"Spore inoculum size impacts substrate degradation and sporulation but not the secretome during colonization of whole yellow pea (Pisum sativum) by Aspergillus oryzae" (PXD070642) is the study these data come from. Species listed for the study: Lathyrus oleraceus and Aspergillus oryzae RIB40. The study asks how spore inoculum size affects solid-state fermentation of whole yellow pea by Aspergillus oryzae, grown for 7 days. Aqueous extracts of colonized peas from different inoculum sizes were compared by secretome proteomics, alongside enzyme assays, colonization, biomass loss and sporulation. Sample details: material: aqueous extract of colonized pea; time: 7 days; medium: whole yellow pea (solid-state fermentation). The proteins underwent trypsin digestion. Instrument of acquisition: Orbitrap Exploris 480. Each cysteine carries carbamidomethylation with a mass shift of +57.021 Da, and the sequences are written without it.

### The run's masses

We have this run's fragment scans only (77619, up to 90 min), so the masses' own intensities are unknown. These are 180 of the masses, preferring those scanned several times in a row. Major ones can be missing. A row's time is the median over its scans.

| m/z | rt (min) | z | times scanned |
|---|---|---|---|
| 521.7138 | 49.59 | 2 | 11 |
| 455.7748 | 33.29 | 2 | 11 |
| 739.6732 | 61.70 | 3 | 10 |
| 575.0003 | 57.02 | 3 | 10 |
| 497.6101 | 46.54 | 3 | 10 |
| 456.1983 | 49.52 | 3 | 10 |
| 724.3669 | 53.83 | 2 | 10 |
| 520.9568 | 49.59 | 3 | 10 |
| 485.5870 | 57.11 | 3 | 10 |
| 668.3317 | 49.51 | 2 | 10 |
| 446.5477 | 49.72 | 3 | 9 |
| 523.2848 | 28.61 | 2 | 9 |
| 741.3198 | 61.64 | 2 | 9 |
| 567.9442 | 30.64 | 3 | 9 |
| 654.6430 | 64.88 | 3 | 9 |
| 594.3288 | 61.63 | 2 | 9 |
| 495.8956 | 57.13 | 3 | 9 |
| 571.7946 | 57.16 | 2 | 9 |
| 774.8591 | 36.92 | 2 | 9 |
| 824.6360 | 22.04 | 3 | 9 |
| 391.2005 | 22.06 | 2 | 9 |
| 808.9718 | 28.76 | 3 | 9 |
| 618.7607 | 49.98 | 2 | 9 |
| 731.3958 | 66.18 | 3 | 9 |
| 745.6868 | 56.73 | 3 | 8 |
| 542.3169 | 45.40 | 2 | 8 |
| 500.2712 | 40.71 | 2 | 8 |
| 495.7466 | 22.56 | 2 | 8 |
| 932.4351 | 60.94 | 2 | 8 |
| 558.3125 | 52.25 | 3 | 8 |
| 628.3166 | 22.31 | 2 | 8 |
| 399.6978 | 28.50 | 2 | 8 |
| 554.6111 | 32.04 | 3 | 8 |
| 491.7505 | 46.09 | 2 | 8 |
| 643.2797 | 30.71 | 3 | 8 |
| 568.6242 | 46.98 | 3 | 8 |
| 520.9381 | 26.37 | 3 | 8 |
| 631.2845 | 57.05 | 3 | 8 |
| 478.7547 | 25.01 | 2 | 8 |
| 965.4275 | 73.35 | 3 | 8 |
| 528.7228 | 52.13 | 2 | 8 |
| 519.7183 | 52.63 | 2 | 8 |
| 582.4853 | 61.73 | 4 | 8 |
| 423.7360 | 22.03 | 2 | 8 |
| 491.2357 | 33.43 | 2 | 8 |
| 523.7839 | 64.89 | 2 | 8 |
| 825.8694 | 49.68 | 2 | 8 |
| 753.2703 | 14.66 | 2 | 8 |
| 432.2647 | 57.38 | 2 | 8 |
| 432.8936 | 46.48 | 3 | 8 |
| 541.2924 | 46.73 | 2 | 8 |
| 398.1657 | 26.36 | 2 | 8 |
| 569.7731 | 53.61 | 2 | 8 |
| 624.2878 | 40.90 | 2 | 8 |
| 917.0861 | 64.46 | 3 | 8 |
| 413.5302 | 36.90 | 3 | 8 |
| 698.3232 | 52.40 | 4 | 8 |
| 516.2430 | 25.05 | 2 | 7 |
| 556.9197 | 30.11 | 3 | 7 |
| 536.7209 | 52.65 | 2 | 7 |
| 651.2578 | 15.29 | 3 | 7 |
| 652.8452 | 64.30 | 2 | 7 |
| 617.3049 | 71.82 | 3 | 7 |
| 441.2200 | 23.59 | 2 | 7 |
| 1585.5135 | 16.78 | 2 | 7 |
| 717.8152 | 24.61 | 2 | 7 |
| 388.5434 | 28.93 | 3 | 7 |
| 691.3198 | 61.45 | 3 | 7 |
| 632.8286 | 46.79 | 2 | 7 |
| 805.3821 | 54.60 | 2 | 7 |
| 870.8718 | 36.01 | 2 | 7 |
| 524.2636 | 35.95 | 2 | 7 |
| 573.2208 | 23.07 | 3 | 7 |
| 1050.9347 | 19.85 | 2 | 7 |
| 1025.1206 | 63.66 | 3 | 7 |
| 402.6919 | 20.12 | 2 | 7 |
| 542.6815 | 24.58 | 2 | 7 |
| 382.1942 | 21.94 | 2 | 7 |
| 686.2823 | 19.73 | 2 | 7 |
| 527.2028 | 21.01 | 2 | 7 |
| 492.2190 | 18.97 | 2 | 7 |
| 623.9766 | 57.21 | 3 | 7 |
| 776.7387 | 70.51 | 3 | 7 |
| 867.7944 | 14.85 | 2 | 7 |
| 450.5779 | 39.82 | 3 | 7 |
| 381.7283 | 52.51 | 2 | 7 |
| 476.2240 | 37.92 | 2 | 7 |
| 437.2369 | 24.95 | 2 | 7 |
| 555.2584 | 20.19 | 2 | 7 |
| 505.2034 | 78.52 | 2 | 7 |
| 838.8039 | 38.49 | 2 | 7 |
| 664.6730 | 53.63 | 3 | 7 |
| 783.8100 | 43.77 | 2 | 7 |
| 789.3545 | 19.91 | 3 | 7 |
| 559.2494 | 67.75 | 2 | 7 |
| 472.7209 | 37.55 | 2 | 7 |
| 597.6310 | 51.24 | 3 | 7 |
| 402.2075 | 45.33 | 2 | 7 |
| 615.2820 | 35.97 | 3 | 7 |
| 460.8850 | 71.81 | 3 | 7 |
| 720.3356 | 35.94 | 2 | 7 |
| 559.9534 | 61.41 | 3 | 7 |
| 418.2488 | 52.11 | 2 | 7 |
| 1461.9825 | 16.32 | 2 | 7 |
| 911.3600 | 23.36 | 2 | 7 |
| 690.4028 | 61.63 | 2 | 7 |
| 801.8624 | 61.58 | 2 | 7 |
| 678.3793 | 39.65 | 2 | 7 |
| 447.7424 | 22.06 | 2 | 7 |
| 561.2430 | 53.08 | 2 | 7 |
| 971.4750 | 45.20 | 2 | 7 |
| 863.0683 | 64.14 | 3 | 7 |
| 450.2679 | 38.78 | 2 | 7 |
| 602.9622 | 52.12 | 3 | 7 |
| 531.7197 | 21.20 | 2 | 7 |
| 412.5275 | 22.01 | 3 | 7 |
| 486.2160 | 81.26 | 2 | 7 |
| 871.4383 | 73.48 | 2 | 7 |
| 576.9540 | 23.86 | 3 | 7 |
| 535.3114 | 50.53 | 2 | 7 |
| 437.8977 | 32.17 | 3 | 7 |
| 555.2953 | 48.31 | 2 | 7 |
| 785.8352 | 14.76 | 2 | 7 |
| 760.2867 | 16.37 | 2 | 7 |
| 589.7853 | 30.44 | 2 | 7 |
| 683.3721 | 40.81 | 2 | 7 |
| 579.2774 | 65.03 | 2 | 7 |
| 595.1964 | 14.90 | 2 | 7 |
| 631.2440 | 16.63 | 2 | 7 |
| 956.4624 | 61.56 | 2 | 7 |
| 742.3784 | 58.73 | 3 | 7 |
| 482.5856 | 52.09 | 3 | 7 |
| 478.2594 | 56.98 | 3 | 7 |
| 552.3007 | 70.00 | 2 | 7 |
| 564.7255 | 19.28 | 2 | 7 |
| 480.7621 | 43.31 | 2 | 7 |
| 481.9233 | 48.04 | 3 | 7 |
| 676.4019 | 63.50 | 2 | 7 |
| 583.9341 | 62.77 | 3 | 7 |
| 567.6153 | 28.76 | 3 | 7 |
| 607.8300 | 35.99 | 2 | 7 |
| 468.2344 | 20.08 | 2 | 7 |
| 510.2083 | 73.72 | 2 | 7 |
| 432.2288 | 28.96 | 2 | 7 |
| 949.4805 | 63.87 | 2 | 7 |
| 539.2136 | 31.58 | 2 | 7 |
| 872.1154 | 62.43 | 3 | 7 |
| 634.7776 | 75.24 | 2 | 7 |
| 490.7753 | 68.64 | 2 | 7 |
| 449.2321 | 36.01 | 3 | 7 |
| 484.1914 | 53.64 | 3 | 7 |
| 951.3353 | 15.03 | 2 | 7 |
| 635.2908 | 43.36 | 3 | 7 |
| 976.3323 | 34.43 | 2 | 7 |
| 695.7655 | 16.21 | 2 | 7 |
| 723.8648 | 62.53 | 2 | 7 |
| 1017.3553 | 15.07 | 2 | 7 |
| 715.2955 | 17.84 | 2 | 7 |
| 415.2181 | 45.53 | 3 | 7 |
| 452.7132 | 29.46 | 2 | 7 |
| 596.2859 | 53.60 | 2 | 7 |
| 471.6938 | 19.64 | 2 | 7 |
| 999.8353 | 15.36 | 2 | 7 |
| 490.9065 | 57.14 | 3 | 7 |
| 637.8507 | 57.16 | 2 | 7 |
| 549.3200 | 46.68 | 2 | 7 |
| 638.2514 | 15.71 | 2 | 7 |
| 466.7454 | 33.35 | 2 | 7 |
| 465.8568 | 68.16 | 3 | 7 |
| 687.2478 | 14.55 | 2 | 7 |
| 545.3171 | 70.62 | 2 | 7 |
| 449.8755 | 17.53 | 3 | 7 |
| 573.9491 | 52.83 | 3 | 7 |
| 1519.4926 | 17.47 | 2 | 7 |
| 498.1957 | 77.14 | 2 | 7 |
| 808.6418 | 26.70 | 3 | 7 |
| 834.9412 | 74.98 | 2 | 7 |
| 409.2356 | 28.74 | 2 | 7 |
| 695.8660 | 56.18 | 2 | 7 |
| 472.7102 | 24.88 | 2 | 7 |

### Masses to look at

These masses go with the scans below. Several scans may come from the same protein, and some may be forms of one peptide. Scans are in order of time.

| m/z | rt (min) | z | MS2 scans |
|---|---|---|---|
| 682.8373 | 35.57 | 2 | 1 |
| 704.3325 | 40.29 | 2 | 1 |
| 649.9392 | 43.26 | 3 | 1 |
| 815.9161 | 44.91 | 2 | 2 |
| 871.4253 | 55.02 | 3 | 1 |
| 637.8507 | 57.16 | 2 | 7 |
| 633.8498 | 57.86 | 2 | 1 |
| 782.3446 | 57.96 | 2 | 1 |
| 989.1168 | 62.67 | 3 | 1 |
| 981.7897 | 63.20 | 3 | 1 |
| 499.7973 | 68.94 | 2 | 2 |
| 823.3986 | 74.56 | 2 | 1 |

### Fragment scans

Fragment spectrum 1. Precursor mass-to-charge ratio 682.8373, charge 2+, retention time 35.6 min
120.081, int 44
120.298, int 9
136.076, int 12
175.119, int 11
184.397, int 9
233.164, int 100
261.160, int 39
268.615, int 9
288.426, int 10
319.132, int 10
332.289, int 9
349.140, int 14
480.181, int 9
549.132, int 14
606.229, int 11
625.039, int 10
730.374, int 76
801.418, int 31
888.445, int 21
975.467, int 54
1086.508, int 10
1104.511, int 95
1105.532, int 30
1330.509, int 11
Call: FIESSAPTVEER (confidence 0.99)
Source protein: Bifunctional inhibitor/plant lipid transfer protein/seed storage helical domain-containing protein (KIW84_042297, A0A9D4XCF9, Pisum sativum)
Labelled peaks:
m/z 120.081: imm F
m/z 175.119: y1
m/z 233.164: a2
m/z 261.160: b2
m/z 730.374: y6
m/z 801.418: y7
m/z 888.445: y8
m/z 975.467: y9
m/z 1086.508: y10-18
m/z 1104.511: y10

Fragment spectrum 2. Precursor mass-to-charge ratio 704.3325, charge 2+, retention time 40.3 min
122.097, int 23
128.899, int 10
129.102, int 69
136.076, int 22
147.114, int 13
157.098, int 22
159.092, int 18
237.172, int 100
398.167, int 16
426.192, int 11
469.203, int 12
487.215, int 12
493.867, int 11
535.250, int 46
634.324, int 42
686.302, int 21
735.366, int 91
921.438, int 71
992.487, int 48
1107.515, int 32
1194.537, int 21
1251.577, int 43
Call: GVGSDAWTVSESGR (confidence 0.90)
Source protein: DNA, SC020 (AO090020000650, Q2U3R5)
Labelled peaks:
m/z 129.102: a2
m/z 157.098: b2
m/z 159.092: imm W
m/z 398.167: b5-18
m/z 469.203: b6-18
m/z 487.215: b6
m/z 535.250: y5
m/z 634.324: y6
m/z 735.366: y7
m/z 921.438: y8
m/z 992.487: y9
m/z 1107.515: y10
m/z 1194.537: y11
m/z 1251.577: y12

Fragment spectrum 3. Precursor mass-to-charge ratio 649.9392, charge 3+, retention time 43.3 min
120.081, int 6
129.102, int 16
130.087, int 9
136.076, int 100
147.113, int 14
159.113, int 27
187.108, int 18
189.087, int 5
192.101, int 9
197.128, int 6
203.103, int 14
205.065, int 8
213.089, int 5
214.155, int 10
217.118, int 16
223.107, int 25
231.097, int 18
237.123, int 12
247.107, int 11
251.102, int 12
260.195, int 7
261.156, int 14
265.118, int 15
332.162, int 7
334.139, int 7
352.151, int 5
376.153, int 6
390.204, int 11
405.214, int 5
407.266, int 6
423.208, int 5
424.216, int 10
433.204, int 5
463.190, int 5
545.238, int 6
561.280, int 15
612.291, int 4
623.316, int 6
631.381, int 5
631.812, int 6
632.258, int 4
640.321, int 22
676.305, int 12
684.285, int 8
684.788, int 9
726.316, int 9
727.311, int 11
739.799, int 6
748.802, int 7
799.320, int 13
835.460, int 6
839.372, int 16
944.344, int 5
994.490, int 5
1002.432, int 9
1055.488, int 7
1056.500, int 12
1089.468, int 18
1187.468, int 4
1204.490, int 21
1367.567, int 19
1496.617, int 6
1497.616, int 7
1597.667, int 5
Call: VSYTEYDSYYDHYNK at M+1 (confidence 0.99)
Source protein: DNA, SC020 (AO090020000650, Q2U3R5)
Labelled peaks:
m/z 129.102: y1-18
m/z 130.087: y1-17
m/z 136.076: imm Y
m/z 147.113: y1
m/z 159.113: a2
m/z 187.108: b2
m/z 203.103: internal TE-28
m/z 213.089: internal TE-18
m/z 223.107: internal SY-28
m/z 231.097: internal TE
m/z 237.123: internal YT-28
m/z 247.107: internal YT-18
m/z 251.102: internal SY
m/z 261.156: y2
m/z 265.118: internal YT
m/z 332.162: b3-18
m/z 334.139: internal SYT-18
m/z 352.151: internal SYT
m/z 424.216: y3
m/z 433.204: b4-18
m/z 545.238: y8^2+
m/z 561.280: y4
m/z 676.305: y5
m/z 684.285: y10^2+
m/z 684.788: y10^2+ isotope
m/z 739.799: y11-18^2+
m/z 748.802: y11^2+
m/z 799.320: y12^2+
m/z 839.372: y6
m/z 1002.432: y7
m/z 1089.468: y8
m/z 1187.468: y9-17
m/z 1204.490: y9
m/z 1367.567: y10
m/z 1496.617: y11
m/z 1497.616: y11 isotope
m/z 1597.667: y12

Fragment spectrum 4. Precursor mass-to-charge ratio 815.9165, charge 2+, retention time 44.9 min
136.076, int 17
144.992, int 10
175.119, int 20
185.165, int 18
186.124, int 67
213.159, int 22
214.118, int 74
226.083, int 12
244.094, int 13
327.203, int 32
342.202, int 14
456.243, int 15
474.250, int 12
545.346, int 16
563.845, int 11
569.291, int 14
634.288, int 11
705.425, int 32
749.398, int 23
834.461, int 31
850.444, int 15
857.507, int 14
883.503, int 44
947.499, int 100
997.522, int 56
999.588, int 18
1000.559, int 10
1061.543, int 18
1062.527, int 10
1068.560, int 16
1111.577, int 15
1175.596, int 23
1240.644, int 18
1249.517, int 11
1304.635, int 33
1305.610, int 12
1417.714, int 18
Call: NVLENNPTGM(ox)ASVLR (confidence 0.99)
Source protein: DNA, SC020 (AO090020000650, Q2U3R5)
Labelled peaks:
m/z 175.119: y1
m/z 185.165: internal VL-28
m/z 186.124: a2
m/z 213.159: internal VL
m/z 214.118: b2
m/z 226.083: internal EN-18
m/z 244.094: internal EN
m/z 327.203: b3
m/z 342.202: internal VLE
m/z 456.243: b4
m/z 474.250: y9^2+
m/z 545.346: y5
m/z 749.398: y7
m/z 850.444: y8
m/z 883.503: y9-64
m/z 947.499: y9
m/z 1061.543: y10
m/z 1175.596: y11
m/z 1304.635: y12
m/z 1417.714: y13

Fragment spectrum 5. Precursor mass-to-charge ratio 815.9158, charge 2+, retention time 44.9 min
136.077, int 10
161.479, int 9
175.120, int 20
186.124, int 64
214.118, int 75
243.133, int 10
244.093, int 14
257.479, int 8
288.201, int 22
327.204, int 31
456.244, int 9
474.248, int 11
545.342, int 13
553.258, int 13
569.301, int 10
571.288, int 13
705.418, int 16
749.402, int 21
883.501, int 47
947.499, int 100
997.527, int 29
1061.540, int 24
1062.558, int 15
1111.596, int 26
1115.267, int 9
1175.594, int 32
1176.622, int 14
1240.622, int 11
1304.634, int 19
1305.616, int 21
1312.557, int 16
Same precursor as scan 4 and at about the same time. Recurring here: scan 4's y1, y5, y7, y9, y9^2+, y10, y11 and y12.
Call: NVLENNPTGM(ox)ASVLR (confidence 0.99)
Source protein: DNA, SC020 (AO090020000650, Q2U3R5)
Labelled peaks:
m/z 175.120: y1
m/z 186.124: a2
m/z 214.118: b2
m/z 243.133: internal LE
m/z 244.093: internal EN
m/z 288.201: y2
m/z 327.204: b3
m/z 456.244: b4
m/z 474.248: y9^2+
m/z 545.342: y5
m/z 553.258: b5-17
m/z 749.402: y7
m/z 883.501: y9-64
m/z 947.499: y9
m/z 1061.540: y10
m/z 1175.594: y11
m/z 1240.622: y12-64
m/z 1304.634: y12

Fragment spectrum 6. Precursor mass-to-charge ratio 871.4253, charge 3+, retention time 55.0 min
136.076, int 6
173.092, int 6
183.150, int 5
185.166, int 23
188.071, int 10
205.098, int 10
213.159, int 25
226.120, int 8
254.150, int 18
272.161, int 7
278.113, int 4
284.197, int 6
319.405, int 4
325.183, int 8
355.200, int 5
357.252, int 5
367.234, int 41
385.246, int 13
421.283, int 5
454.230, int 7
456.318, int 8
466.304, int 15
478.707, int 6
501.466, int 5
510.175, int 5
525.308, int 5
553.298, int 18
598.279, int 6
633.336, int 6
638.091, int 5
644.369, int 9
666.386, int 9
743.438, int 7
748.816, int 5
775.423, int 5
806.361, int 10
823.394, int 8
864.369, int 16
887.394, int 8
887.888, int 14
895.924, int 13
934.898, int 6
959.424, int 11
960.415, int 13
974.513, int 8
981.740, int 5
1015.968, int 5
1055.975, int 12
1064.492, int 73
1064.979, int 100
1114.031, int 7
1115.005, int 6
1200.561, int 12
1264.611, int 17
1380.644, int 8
Call: LVATVPIGSPCHDPNYDAAACAALK at M+1 (confidence 0.90)
Source protein: DNA, SC020 (AO090020000650, Q2U3R5)
Labelled peaks:
m/z 136.076: imm Y
m/z 173.092: internal AT
m/z 185.166: a2
m/z 213.159: b2
m/z 254.150: internal VAT-18
m/z 272.161: internal VAT
m/z 284.197: b3
m/z 355.200: internal PIGS
m/z 357.252: a4
m/z 367.234: b4-18
m/z 385.246: b4
m/z 466.304: b5-18
m/z 633.336: y6
m/z 775.423: y8
m/z 887.394: y16^2+
m/z 887.888: y16^2+ isotope
m/z 959.424: y18^2+
m/z 1015.968: y19^2+
m/z 1055.975: y20-17^2+
m/z 1064.492: y20^2+
m/z 1114.031: y21^2+
m/z 1264.611: y12

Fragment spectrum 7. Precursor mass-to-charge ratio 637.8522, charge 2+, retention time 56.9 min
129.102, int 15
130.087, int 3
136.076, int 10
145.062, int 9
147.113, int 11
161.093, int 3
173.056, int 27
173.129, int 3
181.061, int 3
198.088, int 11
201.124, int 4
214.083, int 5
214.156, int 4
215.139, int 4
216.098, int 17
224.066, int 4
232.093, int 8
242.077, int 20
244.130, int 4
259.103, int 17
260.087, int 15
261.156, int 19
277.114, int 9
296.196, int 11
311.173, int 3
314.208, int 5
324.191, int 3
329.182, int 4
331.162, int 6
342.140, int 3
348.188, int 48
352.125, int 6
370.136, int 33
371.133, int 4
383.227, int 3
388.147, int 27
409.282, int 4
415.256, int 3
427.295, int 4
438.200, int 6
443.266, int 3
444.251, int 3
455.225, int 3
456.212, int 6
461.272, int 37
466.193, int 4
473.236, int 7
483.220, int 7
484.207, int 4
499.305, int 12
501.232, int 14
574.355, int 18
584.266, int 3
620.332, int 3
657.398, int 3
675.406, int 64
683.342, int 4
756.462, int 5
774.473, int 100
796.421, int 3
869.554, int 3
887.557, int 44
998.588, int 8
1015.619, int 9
Call: FEPVVELLNSK (confidence 0.90); alternatively FEPVVELLSNK (confidence 0.05)
Two adjacent residues could be the other way round.
Source protein: Indole-3-acetic acid-amido synthetase GH3.6 (KIW84_044016, A0A9D4XJX1, Pisum sativum)
Labelled peaks (first sequence):
m/z 129.102: y1-18
m/z 130.087: y1-17
m/z 147.113: y1
m/z 296.196: internal PVV
m/z 331.162: y3-17
m/z 348.188: y3
m/z 443.266: y4-18
m/z 455.225: b4-18
m/z 461.272: y4
m/z 473.236: b4
m/z 574.355: y5
m/z 683.342: b6-18
m/z 796.421: b7-18
m/z 998.588: y9

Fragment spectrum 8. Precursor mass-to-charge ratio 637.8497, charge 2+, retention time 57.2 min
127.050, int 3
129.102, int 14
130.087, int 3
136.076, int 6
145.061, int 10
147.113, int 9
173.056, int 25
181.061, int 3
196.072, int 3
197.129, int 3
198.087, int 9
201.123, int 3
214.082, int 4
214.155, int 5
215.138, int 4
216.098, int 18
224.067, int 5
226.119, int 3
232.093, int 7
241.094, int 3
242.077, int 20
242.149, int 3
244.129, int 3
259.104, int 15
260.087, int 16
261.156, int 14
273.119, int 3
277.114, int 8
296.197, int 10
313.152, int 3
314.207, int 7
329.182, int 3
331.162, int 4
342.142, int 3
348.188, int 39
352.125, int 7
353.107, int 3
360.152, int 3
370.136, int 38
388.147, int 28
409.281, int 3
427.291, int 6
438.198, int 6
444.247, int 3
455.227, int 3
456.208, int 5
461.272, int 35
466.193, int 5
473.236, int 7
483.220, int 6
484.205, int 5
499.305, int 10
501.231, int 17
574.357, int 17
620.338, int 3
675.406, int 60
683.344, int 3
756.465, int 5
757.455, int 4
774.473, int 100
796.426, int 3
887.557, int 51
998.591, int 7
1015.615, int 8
Same precursor as scan 7 and at about the same time. Recurring here: that scan's b4, y1, y3, y4, y5 and y9.
Call: FEPVVELLNSK (confidence 0.95)
Source protein: Indole-3-acetic acid-amido synthetase GH3.6 (KIW84_044016, A0A9D4XJX1, Pisum sativum)
Labelled peaks:
m/z 129.102: y1-18
m/z 130.087: y1-17
m/z 147.113: y1
m/z 296.197: internal PVV
m/z 331.162: y3-17
m/z 348.188: y3
m/z 444.247: y4-17
m/z 455.227: b4-18
m/z 461.272: y4
m/z 473.236: b4
m/z 574.357: y5
m/z 683.344: b6-18
m/z 796.426: b7-18
m/z 998.591: y9

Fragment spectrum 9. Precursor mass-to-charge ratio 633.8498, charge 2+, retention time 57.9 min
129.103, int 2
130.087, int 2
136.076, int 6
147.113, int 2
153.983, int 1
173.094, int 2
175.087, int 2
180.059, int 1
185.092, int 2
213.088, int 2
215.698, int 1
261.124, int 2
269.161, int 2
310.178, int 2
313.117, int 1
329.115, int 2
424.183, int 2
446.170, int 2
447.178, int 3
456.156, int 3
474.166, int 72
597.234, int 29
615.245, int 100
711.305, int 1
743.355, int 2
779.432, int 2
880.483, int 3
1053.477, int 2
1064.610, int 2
Call: TTALTDLGIAYK (confidence 0.90)
Source protein: DNA, SC020 (AO090020000650, Q2U3R5)
Labelled peaks:
m/z 129.103: y1-18
m/z 130.087: y1-17
m/z 136.076: imm Y
m/z 147.113: y1
m/z 185.092: b2-18
m/z 310.178: y2
m/z 779.432: y7
m/z 880.483: y8
m/z 1064.610: y10

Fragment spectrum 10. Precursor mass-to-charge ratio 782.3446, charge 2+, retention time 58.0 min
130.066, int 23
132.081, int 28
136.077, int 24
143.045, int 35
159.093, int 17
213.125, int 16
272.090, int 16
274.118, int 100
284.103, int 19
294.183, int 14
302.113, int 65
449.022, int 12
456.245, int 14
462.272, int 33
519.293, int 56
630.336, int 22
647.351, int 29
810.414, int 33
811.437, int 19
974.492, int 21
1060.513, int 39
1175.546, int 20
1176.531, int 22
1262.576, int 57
Call: DWSDSYYQGPAFK (confidence 0.99)
Source protein: DNA, SC020 (AO090020000650, Q2U3R5)
Labelled peaks:
m/z 136.077: imm Y
m/z 159.093: imm W
m/z 274.118: a2
m/z 284.103: b2-18
m/z 294.183: y2
m/z 302.113: b2
m/z 462.272: y4
m/z 519.293: y5
m/z 647.351: y6
m/z 810.414: y7
m/z 1060.513: y9
m/z 1175.546: y10
m/z 1262.576: y11

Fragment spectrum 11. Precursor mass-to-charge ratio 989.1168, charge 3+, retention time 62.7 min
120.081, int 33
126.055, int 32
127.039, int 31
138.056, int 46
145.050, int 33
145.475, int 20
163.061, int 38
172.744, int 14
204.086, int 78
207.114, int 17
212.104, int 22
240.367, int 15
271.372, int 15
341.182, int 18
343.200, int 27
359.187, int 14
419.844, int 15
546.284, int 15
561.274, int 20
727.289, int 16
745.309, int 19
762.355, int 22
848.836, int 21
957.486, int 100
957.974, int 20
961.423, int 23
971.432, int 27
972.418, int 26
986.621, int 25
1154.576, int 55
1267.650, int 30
Call: none found

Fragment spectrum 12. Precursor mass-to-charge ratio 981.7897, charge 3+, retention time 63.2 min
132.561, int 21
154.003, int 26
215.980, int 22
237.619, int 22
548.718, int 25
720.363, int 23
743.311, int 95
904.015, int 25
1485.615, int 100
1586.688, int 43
Call: ITNEYVPQLEAVTPGSGCYQNEGNFR (confidence 0.60); alternatively another sequence or form (confidence 0.40)
Source protein: DNA, SC020 (AO090020000650, Q2U3R5), if the peptide is right
Labelled peaks:
m/z 720.363: b6
m/z 743.311: y13^2+
m/z 1485.615: y13
m/z 1586.688: y14

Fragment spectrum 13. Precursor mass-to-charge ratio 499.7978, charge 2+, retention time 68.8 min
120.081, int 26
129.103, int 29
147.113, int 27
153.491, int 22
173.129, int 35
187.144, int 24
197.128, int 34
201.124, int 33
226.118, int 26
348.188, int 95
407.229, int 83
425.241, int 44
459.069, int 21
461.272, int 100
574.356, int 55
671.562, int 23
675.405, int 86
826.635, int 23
Compared with scan 8, this peptide measures about 276.10 Da lighter. Recurring here: that scan's y1, y3, y4 and y5. Moved by the same mass: scan 8's b4 to 197.128 (b2 here).
Call: PVVELLNSK (confidence 0.99)
Source protein: Indole-3-acetic acid-amido synthetase GH3.6 (KIW84_044016, A0A9D4XJX1, Pisum sativum)
Labelled peaks:
m/z 129.103: y1-18
m/z 147.113: y1
m/z 197.128: b2
m/z 348.188: y3
m/z 407.229: b4-18
m/z 425.241: b4
m/z 461.272: y4
m/z 574.356: y5

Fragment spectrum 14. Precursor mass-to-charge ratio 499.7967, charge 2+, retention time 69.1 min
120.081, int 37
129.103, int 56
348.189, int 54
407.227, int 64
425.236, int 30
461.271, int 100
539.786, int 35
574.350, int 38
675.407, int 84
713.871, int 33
Same precursor as scan 13 and at about the same time. The peaks in common include that scan's b4, y3, y4 and y5.
Call: PVVELLNSK (confidence 0.75); alternatively another sequence or form (confidence 0.25)
Source protein: Indole-3-acetic acid-amido synthetase GH3.6 (KIW84_044016, A0A9D4XJX1, Pisum sativum), if the peptide is right
Labelled peaks:
m/z 129.103: y1-18
m/z 348.189: y3
m/z 407.227: b4-18
m/z 425.236: b4
m/z 461.271: y4
m/z 574.350: y5

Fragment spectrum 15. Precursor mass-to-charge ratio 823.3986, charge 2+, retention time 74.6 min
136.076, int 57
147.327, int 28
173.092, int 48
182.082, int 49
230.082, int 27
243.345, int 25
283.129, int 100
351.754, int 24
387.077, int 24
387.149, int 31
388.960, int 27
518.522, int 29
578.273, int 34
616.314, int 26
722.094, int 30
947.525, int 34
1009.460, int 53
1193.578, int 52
Call: YM(ox)GPLPYGNLAVATY (confidence 0.85); alternatively another sequence or form (confidence 0.15)
Source protein: DNA, SC020 (AO090020000650, Q2U3R5)
Labelled peaks:
m/z 136.076: imm Y
m/z 182.082: y1
m/z 283.129: y2
m/z 578.273: b5
m/z 616.314: internal PYGNLA
m/z 1009.460: b9
m/z 1193.578: b11

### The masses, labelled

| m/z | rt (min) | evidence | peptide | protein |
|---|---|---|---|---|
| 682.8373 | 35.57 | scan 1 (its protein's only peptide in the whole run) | FIESSAPTVEER | Bifunctional inhibitor/plant lipid transfer protein/seed storage helical domain-containing protein (A0A9D4XCF9) (rests on one peptide) |
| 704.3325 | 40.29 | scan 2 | GVGSDAWTVSESGR | DNA, SC020 (Q2U3R5) |
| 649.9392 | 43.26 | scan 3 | VSYTEYDSYYDHYNK at M+1 | DNA, SC020 (Q2U3R5) |
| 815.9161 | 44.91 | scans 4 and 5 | NVLENNPTGM(ox)ASVLR | DNA, SC020 (Q2U3R5) |
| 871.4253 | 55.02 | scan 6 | LVATVPIGSPCHDPNYDAAACAALK at M+1 | DNA, SC020 (Q2U3R5) |
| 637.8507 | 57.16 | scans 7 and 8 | FEPVVELLNSK | Indole-3-acetic acid-amido synthetase GH3.6 (A0A9D4XJX1) |
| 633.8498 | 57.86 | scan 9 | TTALTDLGIAYK | DNA, SC020 (Q2U3R5) |
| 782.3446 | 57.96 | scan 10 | DWSDSYYQGPAFK | DNA, SC020 (Q2U3R5) |
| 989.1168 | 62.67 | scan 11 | unknown | - |
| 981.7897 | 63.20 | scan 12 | ITNEYVPQLEAVTPGSGCYQNEGNFR (uncertain) | DNA, SC020 (Q2U3R5), if the peptide is right |
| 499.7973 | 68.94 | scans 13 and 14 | PVVELLNSK | Indole-3-acetic acid-amido synthetase GH3.6 (A0A9D4XJX1) |
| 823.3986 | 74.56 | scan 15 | YM(ox)GPLPYGNLAVATY | DNA, SC020 (Q2U3R5) |

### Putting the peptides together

- Scans 2, 3, 4, 5, 6, 9, 10 and 15: 7 peptides of DNA, SC020 (AO090020000650, Q2U3R5). These scans cover residues 51-75, 176-188, 364-405, 415-429 and 547-560 of its 564 residues. Scan 12 may belong here too.
- Scans 7, 8 and 13: 2 peptides of Indole-3-acetic acid-amido synthetase GH3.6 (KIW84_044016, A0A9D4XJX1, Pisum sativum). These scans cover residues 613-623 of its 647 residues. Scan 14 may belong here too.